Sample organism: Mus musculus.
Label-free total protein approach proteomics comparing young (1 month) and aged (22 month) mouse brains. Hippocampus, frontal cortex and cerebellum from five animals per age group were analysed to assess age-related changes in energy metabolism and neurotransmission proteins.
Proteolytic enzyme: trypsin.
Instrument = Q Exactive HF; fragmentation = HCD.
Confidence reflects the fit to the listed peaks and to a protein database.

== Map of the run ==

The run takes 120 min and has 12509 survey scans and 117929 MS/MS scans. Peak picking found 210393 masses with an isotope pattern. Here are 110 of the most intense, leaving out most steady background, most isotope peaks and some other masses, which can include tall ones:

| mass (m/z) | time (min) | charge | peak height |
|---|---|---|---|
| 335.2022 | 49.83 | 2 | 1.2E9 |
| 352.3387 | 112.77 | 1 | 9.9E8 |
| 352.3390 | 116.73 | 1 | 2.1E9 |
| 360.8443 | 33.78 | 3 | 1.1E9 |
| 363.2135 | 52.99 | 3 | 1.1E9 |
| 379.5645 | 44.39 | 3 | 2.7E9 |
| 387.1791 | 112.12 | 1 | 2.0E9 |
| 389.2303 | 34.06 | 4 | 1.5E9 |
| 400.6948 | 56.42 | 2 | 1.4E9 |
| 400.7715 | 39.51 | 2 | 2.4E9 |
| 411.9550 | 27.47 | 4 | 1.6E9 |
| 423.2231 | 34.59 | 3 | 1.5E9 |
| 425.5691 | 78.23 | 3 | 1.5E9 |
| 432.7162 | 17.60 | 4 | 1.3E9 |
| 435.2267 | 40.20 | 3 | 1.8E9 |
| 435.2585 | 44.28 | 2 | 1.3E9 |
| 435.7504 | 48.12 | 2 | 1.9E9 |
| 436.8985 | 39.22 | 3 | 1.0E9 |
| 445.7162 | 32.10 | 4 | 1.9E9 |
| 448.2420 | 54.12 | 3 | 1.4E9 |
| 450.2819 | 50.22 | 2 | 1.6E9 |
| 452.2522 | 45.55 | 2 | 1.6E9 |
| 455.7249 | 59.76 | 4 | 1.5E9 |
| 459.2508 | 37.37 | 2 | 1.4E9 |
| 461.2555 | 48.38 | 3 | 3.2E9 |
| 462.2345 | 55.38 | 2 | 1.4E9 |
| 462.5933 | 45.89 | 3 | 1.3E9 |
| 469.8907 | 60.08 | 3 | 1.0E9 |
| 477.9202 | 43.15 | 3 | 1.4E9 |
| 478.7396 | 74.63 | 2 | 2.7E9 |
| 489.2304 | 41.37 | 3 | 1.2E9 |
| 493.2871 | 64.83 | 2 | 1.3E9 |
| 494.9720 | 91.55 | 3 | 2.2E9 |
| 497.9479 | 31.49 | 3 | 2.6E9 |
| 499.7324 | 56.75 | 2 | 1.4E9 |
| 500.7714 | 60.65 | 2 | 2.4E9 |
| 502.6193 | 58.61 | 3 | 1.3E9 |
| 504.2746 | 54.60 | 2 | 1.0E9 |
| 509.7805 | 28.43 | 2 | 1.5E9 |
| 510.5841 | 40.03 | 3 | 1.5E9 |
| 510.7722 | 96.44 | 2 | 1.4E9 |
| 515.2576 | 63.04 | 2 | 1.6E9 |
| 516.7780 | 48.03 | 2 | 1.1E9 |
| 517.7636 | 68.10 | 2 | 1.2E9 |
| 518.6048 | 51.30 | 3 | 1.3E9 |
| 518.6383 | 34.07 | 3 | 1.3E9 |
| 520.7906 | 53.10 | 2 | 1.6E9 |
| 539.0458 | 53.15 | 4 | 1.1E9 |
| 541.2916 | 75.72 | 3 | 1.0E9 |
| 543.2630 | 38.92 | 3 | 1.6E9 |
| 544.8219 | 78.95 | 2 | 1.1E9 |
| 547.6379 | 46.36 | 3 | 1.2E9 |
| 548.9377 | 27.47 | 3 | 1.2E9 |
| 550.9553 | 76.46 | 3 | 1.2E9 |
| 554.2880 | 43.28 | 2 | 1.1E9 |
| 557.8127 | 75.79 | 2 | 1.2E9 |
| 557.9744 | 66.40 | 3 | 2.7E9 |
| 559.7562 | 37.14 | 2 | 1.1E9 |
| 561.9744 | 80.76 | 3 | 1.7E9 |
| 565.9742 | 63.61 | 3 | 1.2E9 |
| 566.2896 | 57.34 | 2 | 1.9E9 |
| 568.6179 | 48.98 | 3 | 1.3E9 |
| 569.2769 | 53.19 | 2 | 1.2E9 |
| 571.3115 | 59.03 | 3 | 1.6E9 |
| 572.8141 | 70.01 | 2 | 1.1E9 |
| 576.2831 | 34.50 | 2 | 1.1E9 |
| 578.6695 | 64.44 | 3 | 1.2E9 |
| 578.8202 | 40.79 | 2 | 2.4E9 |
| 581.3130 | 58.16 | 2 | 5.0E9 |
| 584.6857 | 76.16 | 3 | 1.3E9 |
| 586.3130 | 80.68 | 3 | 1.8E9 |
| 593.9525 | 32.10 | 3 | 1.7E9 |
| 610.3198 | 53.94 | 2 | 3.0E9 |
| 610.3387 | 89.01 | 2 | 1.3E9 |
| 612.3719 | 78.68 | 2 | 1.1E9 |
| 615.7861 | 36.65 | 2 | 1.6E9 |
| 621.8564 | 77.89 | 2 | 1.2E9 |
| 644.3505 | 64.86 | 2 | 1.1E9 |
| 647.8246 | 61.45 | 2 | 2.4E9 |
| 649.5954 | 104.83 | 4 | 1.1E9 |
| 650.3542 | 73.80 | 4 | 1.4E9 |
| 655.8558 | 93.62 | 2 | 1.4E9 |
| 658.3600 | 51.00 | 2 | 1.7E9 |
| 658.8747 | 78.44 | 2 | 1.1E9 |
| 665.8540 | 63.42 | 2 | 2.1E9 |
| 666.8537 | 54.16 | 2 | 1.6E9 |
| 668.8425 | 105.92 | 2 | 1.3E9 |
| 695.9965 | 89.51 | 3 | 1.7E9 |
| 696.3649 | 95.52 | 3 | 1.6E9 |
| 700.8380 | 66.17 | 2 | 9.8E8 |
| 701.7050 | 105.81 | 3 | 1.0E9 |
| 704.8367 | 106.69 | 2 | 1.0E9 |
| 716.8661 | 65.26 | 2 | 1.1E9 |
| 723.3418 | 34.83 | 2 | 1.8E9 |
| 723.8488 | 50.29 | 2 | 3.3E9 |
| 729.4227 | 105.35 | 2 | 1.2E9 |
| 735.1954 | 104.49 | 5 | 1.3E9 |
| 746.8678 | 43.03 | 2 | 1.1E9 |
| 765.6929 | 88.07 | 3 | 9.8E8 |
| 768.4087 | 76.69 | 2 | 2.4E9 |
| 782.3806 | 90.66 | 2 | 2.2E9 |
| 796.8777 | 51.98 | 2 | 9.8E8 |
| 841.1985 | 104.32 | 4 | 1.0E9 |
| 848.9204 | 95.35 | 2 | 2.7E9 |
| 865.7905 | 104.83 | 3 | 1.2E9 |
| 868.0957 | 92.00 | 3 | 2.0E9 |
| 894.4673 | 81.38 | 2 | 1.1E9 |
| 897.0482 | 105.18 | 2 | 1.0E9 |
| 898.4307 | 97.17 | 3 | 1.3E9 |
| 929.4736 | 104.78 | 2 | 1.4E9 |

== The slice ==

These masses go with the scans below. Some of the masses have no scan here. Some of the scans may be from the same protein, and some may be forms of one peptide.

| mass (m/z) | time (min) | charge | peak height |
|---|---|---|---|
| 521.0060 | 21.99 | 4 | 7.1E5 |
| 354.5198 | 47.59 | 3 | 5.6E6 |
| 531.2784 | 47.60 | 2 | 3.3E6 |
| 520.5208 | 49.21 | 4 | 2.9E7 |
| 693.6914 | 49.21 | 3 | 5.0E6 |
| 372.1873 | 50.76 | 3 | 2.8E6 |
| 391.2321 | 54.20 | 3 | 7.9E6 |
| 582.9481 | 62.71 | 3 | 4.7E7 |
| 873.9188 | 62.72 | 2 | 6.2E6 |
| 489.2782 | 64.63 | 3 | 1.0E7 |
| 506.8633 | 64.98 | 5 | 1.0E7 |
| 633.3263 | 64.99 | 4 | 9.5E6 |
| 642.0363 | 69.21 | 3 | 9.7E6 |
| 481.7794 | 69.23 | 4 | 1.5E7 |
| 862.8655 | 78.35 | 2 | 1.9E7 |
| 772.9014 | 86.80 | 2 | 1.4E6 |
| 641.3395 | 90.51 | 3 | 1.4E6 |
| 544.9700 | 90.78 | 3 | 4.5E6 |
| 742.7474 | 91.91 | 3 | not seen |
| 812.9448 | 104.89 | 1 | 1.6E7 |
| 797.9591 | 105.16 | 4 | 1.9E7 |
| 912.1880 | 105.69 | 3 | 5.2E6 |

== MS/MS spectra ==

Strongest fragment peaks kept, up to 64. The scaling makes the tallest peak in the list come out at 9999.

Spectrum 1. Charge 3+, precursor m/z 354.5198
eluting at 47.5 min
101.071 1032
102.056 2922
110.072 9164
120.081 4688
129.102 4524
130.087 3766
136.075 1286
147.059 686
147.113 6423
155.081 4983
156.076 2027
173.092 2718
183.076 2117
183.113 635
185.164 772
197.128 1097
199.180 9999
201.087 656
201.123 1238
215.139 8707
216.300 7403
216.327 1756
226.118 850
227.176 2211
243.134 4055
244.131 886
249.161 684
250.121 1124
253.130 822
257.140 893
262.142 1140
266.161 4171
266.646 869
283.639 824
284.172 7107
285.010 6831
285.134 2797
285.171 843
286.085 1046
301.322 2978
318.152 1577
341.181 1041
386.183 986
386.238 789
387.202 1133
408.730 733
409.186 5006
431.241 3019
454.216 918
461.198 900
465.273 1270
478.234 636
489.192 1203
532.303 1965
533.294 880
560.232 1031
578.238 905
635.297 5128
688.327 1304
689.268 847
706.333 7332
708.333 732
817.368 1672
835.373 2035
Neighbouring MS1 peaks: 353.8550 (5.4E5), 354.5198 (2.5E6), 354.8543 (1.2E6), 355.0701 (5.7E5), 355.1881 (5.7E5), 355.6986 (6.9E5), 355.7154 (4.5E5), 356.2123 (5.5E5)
Match: LLEACTFHK
Probability: 99%
Source protein: Serotransferrin (Tf, Q921I1)
Interpreted peaks:
Imm-E 102.056
Imm-H 110.072
Imm-F 120.081
y1-H2O 129.102
y1-NH3 130.087
y1 147.113
internal-EA-CO 173.092
internal-EA-H2O 183.076
a2 199.180
internal-EA 201.087
internal-LE-CO 215.139
b2 227.176
internal-LE 243.134
internal-FH-CO 257.140
y2-H2O 266.161
y4++ 266.646
y2 284.172
internal-FH 285.134
y5++ 318.152
internal-TFH 386.183
y7-H2O++ 409.186
y3 431.241
internal-CTFH 489.192
y5 635.297
y6-H2O 688.327
y6 706.333
y7-H2O 817.368
y7 835.373

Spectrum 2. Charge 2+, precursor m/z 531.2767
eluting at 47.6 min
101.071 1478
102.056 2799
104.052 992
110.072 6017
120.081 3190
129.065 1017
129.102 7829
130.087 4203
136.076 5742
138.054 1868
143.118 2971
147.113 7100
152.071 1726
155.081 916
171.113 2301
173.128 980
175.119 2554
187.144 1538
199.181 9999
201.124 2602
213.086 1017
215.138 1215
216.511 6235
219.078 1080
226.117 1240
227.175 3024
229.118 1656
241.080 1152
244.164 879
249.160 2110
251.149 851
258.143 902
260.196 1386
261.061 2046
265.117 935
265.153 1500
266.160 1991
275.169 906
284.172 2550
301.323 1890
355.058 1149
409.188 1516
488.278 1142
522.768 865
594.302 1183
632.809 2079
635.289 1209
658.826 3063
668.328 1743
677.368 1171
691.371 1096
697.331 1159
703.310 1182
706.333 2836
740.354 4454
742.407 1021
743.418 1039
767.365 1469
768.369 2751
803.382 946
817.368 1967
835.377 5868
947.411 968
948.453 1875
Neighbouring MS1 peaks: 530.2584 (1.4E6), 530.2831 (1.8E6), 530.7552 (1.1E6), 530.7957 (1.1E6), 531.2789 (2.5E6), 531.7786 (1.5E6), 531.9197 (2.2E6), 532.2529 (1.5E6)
Same neutral mass as scan 1, at another charge and at about the same time. The peaks in common include that scan's b2, y1, y2, y6 and y7.
Match: LLEACTFHK
Probability: 99%
Source protein: Serotransferrin (Tf, Q921I1)
Interpreted peaks:
Imm-E 102.056
Imm-H 110.072
Imm-F 120.081
y1-H2O 129.102
y1-NH3 130.087
y1 147.113
a2 199.181
b2 227.175
y2-H2O 266.160
y2 284.172
y7-H2O++ 409.188
parent-NH3++ 522.768
y6 706.333
y7-H2O 817.368
y7 835.377
y8 948.453

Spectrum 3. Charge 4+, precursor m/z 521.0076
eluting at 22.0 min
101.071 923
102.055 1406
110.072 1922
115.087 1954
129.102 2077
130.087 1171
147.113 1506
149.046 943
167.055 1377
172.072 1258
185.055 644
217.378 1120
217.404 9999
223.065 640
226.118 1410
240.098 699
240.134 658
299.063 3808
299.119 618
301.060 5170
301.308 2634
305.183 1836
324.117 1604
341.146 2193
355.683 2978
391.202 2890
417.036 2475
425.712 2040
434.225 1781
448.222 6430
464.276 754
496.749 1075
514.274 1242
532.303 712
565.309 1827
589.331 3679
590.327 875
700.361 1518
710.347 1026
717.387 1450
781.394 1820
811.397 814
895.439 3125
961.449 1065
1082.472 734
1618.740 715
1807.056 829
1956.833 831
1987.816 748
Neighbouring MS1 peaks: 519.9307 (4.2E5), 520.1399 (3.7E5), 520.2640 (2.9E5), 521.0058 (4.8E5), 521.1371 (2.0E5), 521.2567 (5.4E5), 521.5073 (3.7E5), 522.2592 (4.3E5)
Match: RLHSTDANPQDEQGGGLGTK
Probability: 99%
Source protein: PR domain zinc finger protein 8 (Prdm8, Q8BZ97)
Interpreted peaks:
Imm-Q 101.071
Imm-E 102.055
Imm-H 110.072
y1-H2O 129.102
y1-NH3 130.087
y1 147.113
internal-GGG 172.072
y3 305.183
internal-PQD 341.146
b6++ 355.683
b7++ 391.202
b8++ 448.222
b9++ 496.749
y6 532.303
y7 589.331
y8-NH3 700.361
b6 710.347
y8 717.387
b7 781.394
b8 895.439
y10 961.449

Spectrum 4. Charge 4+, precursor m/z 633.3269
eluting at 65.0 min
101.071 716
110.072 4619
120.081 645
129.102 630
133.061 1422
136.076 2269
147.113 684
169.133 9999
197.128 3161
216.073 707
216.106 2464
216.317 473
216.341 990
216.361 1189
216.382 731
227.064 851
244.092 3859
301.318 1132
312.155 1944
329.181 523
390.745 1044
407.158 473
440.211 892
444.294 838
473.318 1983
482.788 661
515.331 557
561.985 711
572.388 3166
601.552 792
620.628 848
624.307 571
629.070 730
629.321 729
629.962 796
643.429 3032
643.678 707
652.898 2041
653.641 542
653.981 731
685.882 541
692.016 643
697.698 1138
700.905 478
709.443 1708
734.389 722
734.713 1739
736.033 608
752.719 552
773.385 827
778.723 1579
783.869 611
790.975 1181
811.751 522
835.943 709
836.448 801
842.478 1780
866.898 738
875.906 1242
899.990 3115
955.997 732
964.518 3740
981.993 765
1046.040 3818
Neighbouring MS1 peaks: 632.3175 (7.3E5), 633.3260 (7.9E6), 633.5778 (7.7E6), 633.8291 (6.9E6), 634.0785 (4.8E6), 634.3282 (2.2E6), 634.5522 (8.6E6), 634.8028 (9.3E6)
Match: no confident match

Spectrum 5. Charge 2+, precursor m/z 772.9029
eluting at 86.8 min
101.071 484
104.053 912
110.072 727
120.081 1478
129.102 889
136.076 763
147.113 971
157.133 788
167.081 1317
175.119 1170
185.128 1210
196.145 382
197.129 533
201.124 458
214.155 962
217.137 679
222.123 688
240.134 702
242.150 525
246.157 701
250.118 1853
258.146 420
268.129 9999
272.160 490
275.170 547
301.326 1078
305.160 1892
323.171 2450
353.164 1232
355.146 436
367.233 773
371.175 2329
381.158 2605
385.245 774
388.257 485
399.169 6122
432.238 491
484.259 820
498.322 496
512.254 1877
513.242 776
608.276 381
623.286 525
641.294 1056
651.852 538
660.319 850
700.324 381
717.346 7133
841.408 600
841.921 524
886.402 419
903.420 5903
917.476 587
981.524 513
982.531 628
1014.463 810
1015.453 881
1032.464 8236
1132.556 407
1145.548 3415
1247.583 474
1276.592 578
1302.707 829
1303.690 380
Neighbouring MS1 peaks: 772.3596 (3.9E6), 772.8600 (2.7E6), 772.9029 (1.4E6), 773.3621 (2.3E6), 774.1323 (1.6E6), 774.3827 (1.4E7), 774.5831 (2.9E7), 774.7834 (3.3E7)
Match: ALLDSQSIPTDWAK
Probability: 90%
Source protein: Choline O-acetyltransferase (Chat, Q03059)
Interpreted peaks:
Imm-Q 101.071
y1-H2O 129.102
y1 147.113
a2 157.133
b2 185.128
y2-NH3 201.124
y6-NH3 700.324
y6 717.346
y8 917.476
y10 1132.556
y11 1247.583

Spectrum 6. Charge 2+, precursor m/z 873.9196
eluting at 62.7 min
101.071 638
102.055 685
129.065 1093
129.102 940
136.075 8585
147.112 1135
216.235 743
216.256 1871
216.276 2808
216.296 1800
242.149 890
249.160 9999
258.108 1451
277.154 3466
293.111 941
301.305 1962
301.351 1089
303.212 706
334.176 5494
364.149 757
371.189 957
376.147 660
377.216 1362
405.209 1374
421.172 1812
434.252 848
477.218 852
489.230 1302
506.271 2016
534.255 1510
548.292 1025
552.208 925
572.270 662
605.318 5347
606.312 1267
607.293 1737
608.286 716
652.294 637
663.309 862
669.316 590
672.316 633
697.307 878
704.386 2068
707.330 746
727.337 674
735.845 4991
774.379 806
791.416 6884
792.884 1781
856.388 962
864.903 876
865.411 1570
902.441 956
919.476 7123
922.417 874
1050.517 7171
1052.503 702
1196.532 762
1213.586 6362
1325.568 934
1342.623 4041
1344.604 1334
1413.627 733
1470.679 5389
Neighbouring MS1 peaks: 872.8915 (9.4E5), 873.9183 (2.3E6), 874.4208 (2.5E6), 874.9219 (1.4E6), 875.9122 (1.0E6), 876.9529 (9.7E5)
Match: YLGAEYMQSVGNMRK
Probability: 99%
Source protein: Serotransferrin (Tf, Q921I1)
Interpreted peaks:
Imm-Q 101.071
Imm-E 102.055
internal-GA 129.065
y1-H2O 129.102
Imm-Y 136.075
y1 147.112
internal-LGA 242.149
a2 249.160
internal-GAE 258.108
b2 277.154
internal-EY 293.111
y2 303.212
b3 334.176
internal-AEY 364.149
internal-LGAE 371.189
a4 377.216
b4 405.209
internal-GAEY 421.172
y3 434.252
b5 534.255
y4 548.292
internal-EYMQ 552.208
y5 605.318
y10++ 607.293
y6 704.386
y12++ 707.330
y13-NH3++ 727.337
y13++ 735.845
y7 791.416
parent-H2O++ 864.903
parent-NH3++ 865.411
y8-NH3 902.441
y8 919.476
y9 1050.517
y10 1213.586
y11 1342.623
y13 1470.679

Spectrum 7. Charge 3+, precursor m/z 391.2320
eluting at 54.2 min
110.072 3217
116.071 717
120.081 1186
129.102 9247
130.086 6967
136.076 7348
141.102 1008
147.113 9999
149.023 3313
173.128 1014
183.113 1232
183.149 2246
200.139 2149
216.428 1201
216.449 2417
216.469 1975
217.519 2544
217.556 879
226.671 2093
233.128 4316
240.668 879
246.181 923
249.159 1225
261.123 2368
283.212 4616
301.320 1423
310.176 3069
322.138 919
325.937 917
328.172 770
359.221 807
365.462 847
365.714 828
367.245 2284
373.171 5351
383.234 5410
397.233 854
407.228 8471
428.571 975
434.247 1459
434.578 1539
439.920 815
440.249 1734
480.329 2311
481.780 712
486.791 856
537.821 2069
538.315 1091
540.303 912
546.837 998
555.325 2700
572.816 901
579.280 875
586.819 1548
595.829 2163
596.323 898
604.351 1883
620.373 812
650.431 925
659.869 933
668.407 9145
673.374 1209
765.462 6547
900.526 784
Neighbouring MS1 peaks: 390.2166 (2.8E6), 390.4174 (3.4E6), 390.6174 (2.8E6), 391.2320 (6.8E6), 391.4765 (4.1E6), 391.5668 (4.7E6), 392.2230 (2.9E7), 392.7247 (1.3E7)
Match: PLRIIGDPYK
Probability: 99%
Source protein: Far upstream element-binding protein 2 (Khsrp, Q3U0V1)
Interpreted peaks:
y1-H2O 129.102
y1-NH3 130.086
Imm-Y 136.076
y1 147.113
a2 183.149
b4++ 240.668
y2 310.176
b3 367.245
b7++ 383.234
y3 407.228
b4 480.329
y9++ 537.821
y5 579.280
b6 650.431
b7 765.462

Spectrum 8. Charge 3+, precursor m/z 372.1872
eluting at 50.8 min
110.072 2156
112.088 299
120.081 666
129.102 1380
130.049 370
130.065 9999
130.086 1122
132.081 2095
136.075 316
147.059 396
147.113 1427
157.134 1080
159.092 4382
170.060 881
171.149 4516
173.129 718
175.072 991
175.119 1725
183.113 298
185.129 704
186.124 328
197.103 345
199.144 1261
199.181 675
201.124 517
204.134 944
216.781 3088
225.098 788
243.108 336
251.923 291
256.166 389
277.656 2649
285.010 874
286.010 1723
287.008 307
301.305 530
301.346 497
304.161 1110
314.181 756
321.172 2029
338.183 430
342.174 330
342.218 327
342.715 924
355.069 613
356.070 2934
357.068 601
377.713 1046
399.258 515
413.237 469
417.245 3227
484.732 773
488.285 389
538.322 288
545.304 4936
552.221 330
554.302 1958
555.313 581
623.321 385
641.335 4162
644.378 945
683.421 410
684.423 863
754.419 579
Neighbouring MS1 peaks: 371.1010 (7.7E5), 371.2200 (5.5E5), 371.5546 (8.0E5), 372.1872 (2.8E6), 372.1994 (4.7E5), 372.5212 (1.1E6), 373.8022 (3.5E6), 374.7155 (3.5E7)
Match: WCALSHLER
Probability: 99%
Source protein: Serotransferrin (Tf, Q921I1)
Interpreted peaks:
Imm-H 110.072
Imm-R-NH3 112.088
Imm-W 159.092
y1 175.119
y4++ 277.656
y2 304.161
y5++ 321.172
internal-LSH 338.183
y6++ 377.713
y7++ 413.237
y3 417.245
y4 554.302
y5-H2O 623.321
y5 641.335
y6 754.419

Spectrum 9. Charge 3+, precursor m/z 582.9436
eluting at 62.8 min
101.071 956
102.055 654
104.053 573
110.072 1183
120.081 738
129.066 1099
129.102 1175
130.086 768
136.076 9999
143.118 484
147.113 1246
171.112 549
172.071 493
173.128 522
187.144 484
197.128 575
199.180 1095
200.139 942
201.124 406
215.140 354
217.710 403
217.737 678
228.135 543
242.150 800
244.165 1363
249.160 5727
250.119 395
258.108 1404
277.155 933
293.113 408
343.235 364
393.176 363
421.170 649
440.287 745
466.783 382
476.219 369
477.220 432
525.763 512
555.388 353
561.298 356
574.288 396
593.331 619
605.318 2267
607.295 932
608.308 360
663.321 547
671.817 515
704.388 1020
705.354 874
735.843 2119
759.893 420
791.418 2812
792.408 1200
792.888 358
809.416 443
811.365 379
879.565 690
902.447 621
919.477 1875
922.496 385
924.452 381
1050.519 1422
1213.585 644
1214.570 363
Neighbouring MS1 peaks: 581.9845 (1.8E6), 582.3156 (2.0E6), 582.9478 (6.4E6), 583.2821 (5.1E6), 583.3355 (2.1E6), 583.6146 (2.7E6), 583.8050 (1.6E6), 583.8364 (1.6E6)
Same neutral mass as scan 6, in a different charge state and at about the same time. Recurring here: that scan's y5, y6, y7, y8, y9, y10, y10++ and y13++.
Match: YLGAEYMQSVGNMRK
Probability: 90%
Source protein: Serotransferrin (Tf, Q921I1)
Interpreted peaks:
Imm-Q 101.071
Imm-E 102.055
Imm-M 104.053
internal-GA 129.066
y1-H2O 129.102
y1-NH3 130.086
Imm-Y 136.076
internal-LG-CO 143.118
y1 147.113
internal-LG 171.112
internal-LGA 242.150
a2 249.160
internal-GAE 258.108
b2 277.155
internal-EY 293.113
internal-GAEY 421.170
y9++ 525.763
y5 605.318
y10++ 607.295
y11++ 671.817
y6 704.388
y13++ 735.843
y7 791.418
y8-NH3 902.447
y8 919.477
y9 1050.519
y10 1213.585
Probable co-eluting peptide: GNDPNIVIVPK, charge 2, m/z 583.33; its peaks: b2 172.071, y2 244.165, y3 343.235, y5 555.388, y8 879.565, b9 922.496

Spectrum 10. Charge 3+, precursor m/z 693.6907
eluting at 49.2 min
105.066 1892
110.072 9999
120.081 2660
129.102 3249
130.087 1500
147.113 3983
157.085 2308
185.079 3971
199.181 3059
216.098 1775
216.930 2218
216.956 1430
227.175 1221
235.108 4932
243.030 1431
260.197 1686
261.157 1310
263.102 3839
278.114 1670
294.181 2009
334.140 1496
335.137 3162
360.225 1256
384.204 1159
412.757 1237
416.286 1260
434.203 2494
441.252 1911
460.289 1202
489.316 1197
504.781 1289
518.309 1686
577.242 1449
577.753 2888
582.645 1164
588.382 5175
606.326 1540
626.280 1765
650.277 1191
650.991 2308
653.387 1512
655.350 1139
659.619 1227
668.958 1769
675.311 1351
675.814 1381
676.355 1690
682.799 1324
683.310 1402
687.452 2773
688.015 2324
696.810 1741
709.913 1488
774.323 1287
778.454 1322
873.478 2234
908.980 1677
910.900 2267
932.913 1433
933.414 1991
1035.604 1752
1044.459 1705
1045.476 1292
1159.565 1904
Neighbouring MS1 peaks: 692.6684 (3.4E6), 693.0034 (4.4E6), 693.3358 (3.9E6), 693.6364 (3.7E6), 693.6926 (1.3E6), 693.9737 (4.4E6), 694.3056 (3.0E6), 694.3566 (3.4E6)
Match: DFASCHLAQAPNHVVVSRK
Probability: 99%
Source protein: Serotransferrin (Tf, Q921I1)
Interpreted peaks:
Imm-H 110.072
Imm-F 120.081
y1-H2O 129.102
y1-NH3 130.087
y1 147.113
a2 235.108
b2 263.102
b3 334.140
y7++ 412.757
y4 489.316
y9++ 518.309
y16+++ 582.645
y5 588.382
y17+++ 606.326
y18+++ 655.350
y6 687.452
parent-NH3+++ 688.015
b13++ 696.810
y13++ 709.913
b7 774.323
y14++ 778.454
y17++ 908.980
y9 1035.604
b10 1044.459

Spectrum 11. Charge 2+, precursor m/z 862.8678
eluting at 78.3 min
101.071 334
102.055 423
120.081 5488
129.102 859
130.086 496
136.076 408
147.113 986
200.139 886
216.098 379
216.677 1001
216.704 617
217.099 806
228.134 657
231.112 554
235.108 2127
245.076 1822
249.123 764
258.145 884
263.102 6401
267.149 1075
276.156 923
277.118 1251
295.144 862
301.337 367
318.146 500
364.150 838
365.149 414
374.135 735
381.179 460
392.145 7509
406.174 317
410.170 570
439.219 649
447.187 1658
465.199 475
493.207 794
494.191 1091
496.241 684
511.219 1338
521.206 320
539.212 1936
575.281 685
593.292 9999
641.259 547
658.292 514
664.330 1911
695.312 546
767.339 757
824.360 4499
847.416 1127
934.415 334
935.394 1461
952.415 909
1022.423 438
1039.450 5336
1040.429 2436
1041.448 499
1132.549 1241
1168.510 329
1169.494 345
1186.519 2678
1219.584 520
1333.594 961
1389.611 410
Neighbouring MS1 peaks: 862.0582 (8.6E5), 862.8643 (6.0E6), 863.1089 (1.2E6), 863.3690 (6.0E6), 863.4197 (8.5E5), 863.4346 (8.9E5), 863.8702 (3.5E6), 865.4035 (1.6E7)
Match: FDEFFSQGCAPGYEK
Probability: 99%
Source protein: Serotransferrin (Tf, Q921I1)
Interpreted peaks:
Imm-Q 101.071
Imm-E 102.055
Imm-F 120.081
y1-H2O 129.102
y1-NH3 130.086
Imm-Y 136.076
y1 147.113
internal-SQ 216.098
a2 235.108
internal-DE 245.076
internal-EF-CO 249.123
y2-H2O 258.145
b2 263.102
internal-FF-CO 267.149
y2 276.156
internal-EF 277.118
internal-FF 295.144
internal-PGY 318.146
a3 364.150
b3-H2O 374.135
b3 392.145
y3 439.219
internal-PGYE 447.187
y4 496.241
y10-H2O++ 511.219
b4-H2O 521.206
b4 539.212
y5-H2O 575.281
y5 593.292
y12-H2O++ 658.292
y6 664.330
y7 767.339
y8 824.360
y9-H2O 934.415
y9-NH3 935.394
y9 952.415
y10-NH3 1022.423
y10 1039.450
y11-H2O 1168.510
y11-NH3 1169.494
y11 1186.519
y12 1333.594

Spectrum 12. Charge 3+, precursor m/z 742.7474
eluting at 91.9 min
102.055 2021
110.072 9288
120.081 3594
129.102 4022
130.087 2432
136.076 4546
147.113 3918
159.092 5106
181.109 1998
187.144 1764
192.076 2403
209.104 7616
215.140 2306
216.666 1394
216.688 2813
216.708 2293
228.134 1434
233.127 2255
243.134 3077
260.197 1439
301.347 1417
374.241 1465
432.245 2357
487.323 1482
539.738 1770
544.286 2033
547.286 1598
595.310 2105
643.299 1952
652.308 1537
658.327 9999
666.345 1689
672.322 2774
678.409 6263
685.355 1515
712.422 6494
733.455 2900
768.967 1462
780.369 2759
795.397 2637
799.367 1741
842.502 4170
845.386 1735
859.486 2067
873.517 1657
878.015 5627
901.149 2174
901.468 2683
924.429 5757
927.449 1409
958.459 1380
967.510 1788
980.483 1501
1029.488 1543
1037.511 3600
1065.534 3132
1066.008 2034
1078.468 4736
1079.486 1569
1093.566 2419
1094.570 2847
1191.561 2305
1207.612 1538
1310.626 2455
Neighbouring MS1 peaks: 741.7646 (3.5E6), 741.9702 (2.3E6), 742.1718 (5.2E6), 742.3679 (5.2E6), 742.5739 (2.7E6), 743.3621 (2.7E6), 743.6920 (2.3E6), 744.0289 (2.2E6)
Match: EGGDIAFIPSPQRLESIRLK
Probability: 90%
Source protein: Voltage-dependent L-type calcium channel subunit beta-3 (Cacnb3, P54285)
Interpreted peaks:
a1 102.055
Imm-F 120.081
y1-H2O 129.102
y1-NH3 130.087
y1 147.113
y2 260.197
y12++ 712.422
y13++ 768.967
y14++ 842.502
y15++ 878.015
Probable co-eluting peptide: RSGSGVNPYCGLIEEAYGLDK, charge 3, m/z 743.36; its peaks: y4 432.245, b6 544.286, y5 595.310, b7 658.327, y6 666.345, y8 924.429, y9 1037.511, b11 1078.468, b12 1191.561, y12 1310.626

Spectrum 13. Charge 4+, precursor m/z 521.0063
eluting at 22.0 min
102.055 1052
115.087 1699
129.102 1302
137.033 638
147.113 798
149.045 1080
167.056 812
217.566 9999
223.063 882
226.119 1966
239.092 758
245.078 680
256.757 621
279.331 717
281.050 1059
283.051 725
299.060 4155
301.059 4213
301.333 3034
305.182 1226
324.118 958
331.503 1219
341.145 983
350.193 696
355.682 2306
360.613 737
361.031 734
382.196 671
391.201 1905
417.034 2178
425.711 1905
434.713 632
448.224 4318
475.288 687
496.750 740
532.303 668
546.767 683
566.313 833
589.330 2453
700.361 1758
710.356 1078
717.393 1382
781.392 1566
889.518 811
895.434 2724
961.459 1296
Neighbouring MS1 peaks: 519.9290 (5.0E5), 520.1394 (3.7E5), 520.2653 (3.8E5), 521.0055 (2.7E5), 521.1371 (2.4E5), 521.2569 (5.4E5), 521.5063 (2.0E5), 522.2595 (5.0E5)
The same precursor as scan 3 and at about the same time. Recurring here: scan 3's b8++, b9++, y1, y3, y6, y7, y8 and y10.
Match: RLHSTDANPQDEQGGGLGTK
Probability: 99%
Source protein: PR domain zinc finger protein 8 (Prdm8, Q8BZ97)
Interpreted peaks:
Imm-E 102.055
y1-H2O 129.102
y1 147.113
y3 305.182
b9+++ 331.503
internal-PQD 341.145
y8-H2O++ 350.193
b6++ 355.682
b7-H2O++ 382.196
b7++ 391.201
b8++ 448.224
y5 475.288
b9++ 496.750
y6 532.303
y7 589.330
y8-NH3 700.361
b6 710.356
y8 717.393
b7 781.392
b8 895.434
y10 961.459

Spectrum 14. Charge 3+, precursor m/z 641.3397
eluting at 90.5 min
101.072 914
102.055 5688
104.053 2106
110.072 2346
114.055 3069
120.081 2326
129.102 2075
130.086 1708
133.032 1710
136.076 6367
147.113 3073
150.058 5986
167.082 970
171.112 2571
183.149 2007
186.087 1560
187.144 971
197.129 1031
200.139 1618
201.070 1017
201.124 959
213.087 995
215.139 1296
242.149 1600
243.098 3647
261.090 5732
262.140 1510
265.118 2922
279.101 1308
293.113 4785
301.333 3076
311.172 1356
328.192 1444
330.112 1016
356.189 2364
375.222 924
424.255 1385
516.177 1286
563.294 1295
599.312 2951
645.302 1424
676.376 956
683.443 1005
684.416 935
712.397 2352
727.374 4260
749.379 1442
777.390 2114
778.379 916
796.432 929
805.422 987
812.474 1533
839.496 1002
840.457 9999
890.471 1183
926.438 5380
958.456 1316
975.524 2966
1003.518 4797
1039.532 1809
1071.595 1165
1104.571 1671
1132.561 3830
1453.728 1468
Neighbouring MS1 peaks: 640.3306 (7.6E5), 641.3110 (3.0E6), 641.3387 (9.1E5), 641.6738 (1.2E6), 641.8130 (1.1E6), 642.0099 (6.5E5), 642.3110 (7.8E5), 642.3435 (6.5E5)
Match: LGANLPCEADVHTLILDK
Probability: 90%
Source protein: Centrosomal protein of 97 kDa (Cep97, Q9CZ62)
Interpreted peaks:
Imm-E 102.055
Imm-H 110.072
y1-H2O 129.102
y1-NH3 130.086
y1 147.113
b2 171.112
b3 242.149
y2 262.140
b4 356.189
y3 375.222
y13++ 727.374
y7 839.496
y13 1453.728

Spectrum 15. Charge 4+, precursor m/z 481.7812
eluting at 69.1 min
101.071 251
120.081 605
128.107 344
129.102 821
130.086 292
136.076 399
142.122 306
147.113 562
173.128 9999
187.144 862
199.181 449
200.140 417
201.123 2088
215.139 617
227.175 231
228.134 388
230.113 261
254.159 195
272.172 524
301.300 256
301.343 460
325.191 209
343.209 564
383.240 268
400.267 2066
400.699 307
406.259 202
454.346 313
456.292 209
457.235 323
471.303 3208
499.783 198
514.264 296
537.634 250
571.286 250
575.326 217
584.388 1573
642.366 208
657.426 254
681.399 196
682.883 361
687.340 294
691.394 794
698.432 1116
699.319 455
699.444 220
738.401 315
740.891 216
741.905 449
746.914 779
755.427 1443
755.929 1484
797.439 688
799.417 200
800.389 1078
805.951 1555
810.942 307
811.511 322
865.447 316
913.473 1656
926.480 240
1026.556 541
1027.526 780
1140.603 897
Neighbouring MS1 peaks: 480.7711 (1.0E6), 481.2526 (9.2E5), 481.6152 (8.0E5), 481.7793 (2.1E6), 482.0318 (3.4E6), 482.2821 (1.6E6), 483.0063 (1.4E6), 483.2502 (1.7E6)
Match: SLLTQVRAEDLNIAPRK
Probability: 99%
Source protein: 2-aminoethanethiol dioxygenase (Ado, Q6PDY2)
Interpreted peaks:
Imm-Q 101.071
y1-H2O 129.102
y1-NH3 130.086
y1 147.113
a2 173.128
internal-LT-CO 187.144
internal-LL-CO 199.181
internal-QV-CO 200.140
b2 201.123
internal-LT 215.139
internal-LL 227.175
internal-QV 228.134
internal-TQ 230.113
internal-PR 254.159
y3-NH3 383.240
y3 400.267
y7++ 406.259
y4 471.303
b9++ 499.783
y14+++ 537.634
y15+++ 575.326
y5 584.388
y6-NH3 681.399
y12-NH3++ 682.883
y12++ 691.394
y6 698.432
y13-NH3++ 746.914
y13++ 755.427
y13++ isotope 755.929
y14-NH3++ 797.439
y14++ 805.951
y7 811.511

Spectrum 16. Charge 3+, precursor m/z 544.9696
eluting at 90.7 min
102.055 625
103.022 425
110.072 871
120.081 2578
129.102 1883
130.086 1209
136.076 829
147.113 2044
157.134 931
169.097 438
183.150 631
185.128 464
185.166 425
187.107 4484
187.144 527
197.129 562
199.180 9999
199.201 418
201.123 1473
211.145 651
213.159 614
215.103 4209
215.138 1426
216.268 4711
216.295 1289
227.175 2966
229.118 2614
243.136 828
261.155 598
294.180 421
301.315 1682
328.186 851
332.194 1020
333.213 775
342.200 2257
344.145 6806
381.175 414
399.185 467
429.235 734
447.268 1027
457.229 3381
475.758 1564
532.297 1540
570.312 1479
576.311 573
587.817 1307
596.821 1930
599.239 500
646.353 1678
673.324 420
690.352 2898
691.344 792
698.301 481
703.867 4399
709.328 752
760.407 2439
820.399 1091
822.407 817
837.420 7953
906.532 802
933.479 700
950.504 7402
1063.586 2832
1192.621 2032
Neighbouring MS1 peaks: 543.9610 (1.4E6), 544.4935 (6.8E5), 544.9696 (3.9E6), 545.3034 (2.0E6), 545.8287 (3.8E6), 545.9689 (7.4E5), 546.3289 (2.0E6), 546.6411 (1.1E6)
Match: ILDVEIIFNERGSK
Probability: 99%
Source protein: RNA binding protein fox-1 homolog 1 (Rbfox1, Q9JJ43) (or a close relative)
Interpreted peaks:
Imm-E 102.055
Imm-F 120.081
y1-H2O 129.102
y1-NH3 130.086
y1 147.113
internal-DV-CO 187.107
a2 199.180
internal-LD-CO 201.123
internal-DV 215.103
internal-EI-CO 215.138
b2 227.175
internal-LD 229.118
internal-EI 243.136
internal-LDV 328.186
b3 342.200
internal-DVE 344.145
y4 447.268
internal-LDVE 457.229
y8++ 475.758
y9++ 532.297
b5 570.312
y5 576.311
y10-H2O++ 587.817
y10++ 596.821
y11++ 646.353
y6-NH3 673.324
y6 690.352
y12++ 703.867
y13++ 760.407
y7-NH3 820.399
y7 837.420
y8-NH3 933.479
y8 950.504
y9 1063.586
y10 1192.621

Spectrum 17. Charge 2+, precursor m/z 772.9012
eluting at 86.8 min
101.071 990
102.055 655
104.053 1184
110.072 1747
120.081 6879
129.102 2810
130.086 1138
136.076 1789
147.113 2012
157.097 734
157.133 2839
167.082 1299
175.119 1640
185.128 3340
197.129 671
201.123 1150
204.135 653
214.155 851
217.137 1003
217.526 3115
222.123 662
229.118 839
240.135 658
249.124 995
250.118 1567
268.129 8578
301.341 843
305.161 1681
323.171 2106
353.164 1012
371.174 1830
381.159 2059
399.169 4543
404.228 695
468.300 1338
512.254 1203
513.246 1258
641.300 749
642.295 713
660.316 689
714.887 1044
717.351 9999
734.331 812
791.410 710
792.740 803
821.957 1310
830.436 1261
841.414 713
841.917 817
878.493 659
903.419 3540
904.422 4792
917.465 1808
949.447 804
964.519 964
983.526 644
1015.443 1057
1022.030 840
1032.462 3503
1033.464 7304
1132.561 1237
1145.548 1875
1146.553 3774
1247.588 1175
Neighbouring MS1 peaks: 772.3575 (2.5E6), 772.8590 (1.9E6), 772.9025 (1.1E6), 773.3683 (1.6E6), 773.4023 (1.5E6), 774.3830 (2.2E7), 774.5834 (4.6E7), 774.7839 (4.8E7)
Same precursor as scan 5 and at about the same time. Shared peaks include that scan's b2, y1, y6, y8, y10 and y11.
Match: ALLDSQSIPTDWAK
Probability: 99%
Source protein: Choline O-acetyltransferase (Chat, Q03059)
Interpreted peaks:
Imm-Q 101.071
y1-H2O 129.102
y1-NH3 130.086
y1 147.113
a2 157.133
b2 185.128
y2-NH3 201.123
y3 404.228
y6 717.351
y7 830.436
y8 917.465
y10 1132.561
y11 1247.588

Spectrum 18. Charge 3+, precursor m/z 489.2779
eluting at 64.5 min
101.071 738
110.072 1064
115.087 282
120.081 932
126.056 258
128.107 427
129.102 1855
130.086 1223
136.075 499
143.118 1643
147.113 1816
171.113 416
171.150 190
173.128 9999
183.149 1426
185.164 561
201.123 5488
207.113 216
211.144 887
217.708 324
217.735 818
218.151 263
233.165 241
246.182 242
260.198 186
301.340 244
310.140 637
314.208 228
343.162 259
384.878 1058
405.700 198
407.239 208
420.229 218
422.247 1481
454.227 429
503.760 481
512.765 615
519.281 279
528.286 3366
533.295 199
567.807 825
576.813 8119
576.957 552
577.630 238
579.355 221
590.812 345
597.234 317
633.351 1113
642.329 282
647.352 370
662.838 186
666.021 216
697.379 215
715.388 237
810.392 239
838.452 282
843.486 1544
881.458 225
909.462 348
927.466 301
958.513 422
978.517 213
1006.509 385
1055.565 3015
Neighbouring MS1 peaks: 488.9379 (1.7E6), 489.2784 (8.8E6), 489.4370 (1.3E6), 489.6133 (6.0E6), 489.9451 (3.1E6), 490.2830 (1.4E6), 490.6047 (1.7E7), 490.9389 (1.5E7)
Match: TVLPPDGPRLACVK
Probability: 99%
Source protein: Serotransferrin (Tf, Q921I1)
Interpreted peaks:
y1-H2O 129.102
y1-NH3 130.086
y1 147.113
a2 173.128
internal-LP-CO 183.149
b2 201.123
internal-LP 211.144
y2 246.182
internal-PPD 310.140
b3 314.208
y11+++ 384.878
y4 420.229
y8++ 422.247
y10-H2O++ 519.281
y10++ 528.286
y11-H2O++ 567.807
y11++ 576.813
y12++ 633.351
y8 843.486
y9 958.513
y10 1055.565

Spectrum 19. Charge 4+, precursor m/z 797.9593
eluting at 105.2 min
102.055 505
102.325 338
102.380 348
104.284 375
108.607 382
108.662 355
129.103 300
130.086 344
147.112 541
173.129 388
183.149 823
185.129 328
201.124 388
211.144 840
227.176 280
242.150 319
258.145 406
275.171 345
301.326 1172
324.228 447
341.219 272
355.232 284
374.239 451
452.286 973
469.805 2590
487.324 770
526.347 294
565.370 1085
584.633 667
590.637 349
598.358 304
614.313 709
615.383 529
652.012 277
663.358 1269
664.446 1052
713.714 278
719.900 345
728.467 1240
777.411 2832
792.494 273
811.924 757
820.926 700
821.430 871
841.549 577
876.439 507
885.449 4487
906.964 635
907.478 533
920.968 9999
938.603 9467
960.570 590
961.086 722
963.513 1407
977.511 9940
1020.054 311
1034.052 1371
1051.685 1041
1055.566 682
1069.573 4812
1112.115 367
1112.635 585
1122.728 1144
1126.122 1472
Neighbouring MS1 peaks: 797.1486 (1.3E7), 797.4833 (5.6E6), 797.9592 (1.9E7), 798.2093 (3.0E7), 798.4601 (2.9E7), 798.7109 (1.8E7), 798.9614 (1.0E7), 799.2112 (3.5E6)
Match: AVQRFRLQNPDLDSEALLALPLLQLVQK
Probability: 99%
Source protein: Fatty-acid amide hydrolase 1 (Faah, O08914)
Interpreted peaks:
Imm-E 102.055
y1-H2O 129.103
y1-NH3 130.086
y1 147.112
internal-LP-CO 183.149
internal-AL 185.129
internal-LP 211.144
internal-LL 227.176
internal-LQ 242.150
y2-NH3 258.145
y2 275.171
internal-LPL 324.228
internal-QLV 341.219
internal-LLQ 355.232
y3 374.239
internal-PLLQ 452.286
y8++ 469.805
y4 487.324
y9++ 526.347
internal-PLLQL 565.370
b15+++ 590.637
y5-NH3 598.358
b16+++ 614.313
y5 615.383
b17+++ 652.012
b11++ 663.358
b12++ 719.900
y6 728.467
b13++ 777.411
b14-H2O++ 811.924
b14++ 820.926
b14++ isotope 821.430
y7 841.549
b15-H2O++ 876.439
b15++ 885.449
b16++ 920.968
y8 938.603
b17++ 977.511
b18++ 1034.052
y9 1051.685
b19++ 1069.573
y10 1122.728
b20++ 1126.122

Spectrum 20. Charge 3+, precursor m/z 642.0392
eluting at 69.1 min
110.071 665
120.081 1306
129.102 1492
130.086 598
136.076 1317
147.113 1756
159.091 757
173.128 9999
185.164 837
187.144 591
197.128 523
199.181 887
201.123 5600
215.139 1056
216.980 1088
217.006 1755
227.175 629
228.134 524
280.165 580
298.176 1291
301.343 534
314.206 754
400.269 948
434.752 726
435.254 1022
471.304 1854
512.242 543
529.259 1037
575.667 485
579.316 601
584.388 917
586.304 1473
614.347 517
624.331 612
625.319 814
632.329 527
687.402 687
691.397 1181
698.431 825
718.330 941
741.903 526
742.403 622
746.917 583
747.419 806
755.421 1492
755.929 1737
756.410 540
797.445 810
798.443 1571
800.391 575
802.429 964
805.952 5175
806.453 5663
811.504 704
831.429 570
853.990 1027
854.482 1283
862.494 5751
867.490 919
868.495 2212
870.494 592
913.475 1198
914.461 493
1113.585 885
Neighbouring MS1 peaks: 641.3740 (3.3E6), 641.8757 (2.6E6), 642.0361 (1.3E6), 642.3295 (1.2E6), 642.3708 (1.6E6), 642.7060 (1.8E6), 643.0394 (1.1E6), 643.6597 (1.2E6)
The same neutral mass as scan 15, in a different charge state and at about the same time. Shared peaks include that scan's y1, y3, y4, y5, y6, y12++, y13++ and y14++.
Match: SLLTQVRAEDLNIAPRK
Probability: 99%
Source protein: 2-aminoethanethiol dioxygenase (Ado, Q6PDY2)
Interpreted peaks:
y1-H2O 129.102
y1-NH3 130.086
y1 147.113
a2 173.128
internal-LT-CO 187.144
internal-LT-H2O 197.128
internal-LL-CO 199.181
b2 201.123
internal-LT 215.139
internal-LL 227.175
internal-QV 228.134
b3 314.206
y3 400.269
y4 471.304
y5 584.388
y12++ 691.397
y6 698.431
y13-NH3++ 746.917
y13-NH3++ isotope 747.419
y13++ 755.421
y13++ isotope 755.929
y14-NH3++ 797.445
y14++ 805.952
y14++ isotope 806.453
y15++ 862.494
b10 1113.585

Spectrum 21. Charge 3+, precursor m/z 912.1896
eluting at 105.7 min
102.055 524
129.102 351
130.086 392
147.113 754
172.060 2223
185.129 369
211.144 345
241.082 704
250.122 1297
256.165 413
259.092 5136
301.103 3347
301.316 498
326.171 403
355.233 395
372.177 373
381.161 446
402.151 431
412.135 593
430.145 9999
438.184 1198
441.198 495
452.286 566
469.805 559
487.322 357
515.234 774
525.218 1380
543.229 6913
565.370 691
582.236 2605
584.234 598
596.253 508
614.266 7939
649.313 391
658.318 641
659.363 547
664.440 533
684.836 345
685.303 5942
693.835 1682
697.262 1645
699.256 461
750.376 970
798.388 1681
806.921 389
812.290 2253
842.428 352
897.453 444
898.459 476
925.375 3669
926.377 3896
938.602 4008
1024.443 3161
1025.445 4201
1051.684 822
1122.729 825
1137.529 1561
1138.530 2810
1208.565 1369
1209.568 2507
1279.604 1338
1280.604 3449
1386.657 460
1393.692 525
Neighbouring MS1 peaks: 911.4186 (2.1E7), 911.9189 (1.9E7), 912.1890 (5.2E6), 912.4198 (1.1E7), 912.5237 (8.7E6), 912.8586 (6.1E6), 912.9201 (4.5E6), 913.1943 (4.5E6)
Against scan 19, this peptide measures about 454.26 Da lighter. Shared peaks include that scan's y1, y4, y8, y8++, y9 and y10. Shifted by that mass, divided by the ion's charge: that scan's b15++ to 658.318 (b11++ here), b16++ to 693.835 (b12++ here), b17++ to 750.376 (b13++ here), b18++ to 806.921 (b14++ here), b19++ to 842.428 (b15++ here).
Match: FRLQNPDLDSEALLALPLLQLVQK
Probability: 90%
Source protein: Fatty-acid amide hydrolase 1 (Faah, O08914)
Interpreted peaks:
Imm-E 102.055
y1-H2O 129.102
y1-NH3 130.086
y1 147.113
y8++ 469.805
y4 487.322
b11-H2O++ 649.313
b11++ 658.318
b5 659.363
b12-H2O++ 684.836
b12++ 693.835
b13++ 750.376
b14++ 806.921
b15++ 842.428
y8 938.602
y9 1051.684
y10 1122.729
b12 1386.657

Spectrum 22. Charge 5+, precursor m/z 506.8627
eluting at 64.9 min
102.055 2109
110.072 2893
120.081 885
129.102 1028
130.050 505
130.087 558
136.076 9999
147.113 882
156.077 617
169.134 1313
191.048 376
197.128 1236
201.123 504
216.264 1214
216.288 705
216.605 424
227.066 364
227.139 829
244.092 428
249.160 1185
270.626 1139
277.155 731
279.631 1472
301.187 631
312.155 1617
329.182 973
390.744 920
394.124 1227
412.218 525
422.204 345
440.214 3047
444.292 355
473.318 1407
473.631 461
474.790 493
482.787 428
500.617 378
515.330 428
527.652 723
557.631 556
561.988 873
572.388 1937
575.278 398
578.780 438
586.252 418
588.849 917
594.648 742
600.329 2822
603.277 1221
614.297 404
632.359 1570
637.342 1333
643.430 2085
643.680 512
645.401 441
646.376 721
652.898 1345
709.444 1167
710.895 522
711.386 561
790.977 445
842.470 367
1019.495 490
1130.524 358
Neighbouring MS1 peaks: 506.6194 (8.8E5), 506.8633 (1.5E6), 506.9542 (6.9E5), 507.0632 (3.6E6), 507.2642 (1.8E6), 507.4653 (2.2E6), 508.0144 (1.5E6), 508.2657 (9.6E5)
Match: no peptide assigned

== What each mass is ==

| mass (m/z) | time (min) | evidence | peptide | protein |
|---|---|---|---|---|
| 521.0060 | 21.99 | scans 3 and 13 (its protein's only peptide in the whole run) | RLHSTDANPQDEQGGGLGTK | Prdm8 (rests on one peptide) |
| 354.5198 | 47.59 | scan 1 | LLEACTFHK | Tf |
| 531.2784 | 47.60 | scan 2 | LLEACTFHK | Tf |
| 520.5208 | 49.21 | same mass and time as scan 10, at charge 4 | DFASCHLAQAPNHVVVSRK | Tf |
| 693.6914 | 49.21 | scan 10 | DFASCHLAQAPNHVVVSRK | Tf |
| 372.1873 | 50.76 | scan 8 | WCALSHLER | Tf |
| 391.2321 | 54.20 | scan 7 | PLRIIGDPYK | Khsrp |
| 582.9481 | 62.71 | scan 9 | YLGAEYMQSVGNMRK | Tf |
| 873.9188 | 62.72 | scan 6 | YLGAEYMQSVGNMRK | Tf |
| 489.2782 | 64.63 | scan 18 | TVLPPDGPRLACVK | Tf |
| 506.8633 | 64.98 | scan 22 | no label | - |
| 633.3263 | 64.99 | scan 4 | no label | - |
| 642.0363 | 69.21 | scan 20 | SLLTQVRAEDLNIAPRK | Ado |
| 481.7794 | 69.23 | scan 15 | SLLTQVRAEDLNIAPRK | Ado |
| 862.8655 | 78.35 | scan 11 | FDEFFSQGCAPGYEK | Tf |
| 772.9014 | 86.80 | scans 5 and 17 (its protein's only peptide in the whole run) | ALLDSQSIPTDWAK | Chat (rests on one peptide) |
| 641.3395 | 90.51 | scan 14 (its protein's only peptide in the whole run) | LGANLPCEADVHTLILDK | Cep97 (rests on one peptide) |
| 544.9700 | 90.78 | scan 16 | ILDVEIIFNERGSK | Rbfox1 (or a close relative) |
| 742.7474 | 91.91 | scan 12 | EGGDIAFIPSPQRLESIRLK | Cacnb3 |
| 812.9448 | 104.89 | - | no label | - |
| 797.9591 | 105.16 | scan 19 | AVQRFRLQNPDLDSEALLALPLLQLVQK | Faah |
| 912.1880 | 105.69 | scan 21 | FRLQNPDLDSEALLALPLLQLVQK | Faah |

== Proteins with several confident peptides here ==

- Scans 1, 2, 6, 8, 9, 10, 11 and 18: 6 peptides of Serotransferrin (Tf, Q921I1). These scans cover residues 47-60, 362-370, 498-512, 593-611, 668-682 and 688-696 of its 697 residues.
- Scans 19 and 21: 2 peptides of Fatty-acid amide hydrolase 1 (Faah, O08914). These scans cover residues 58-85 of its 579 residues.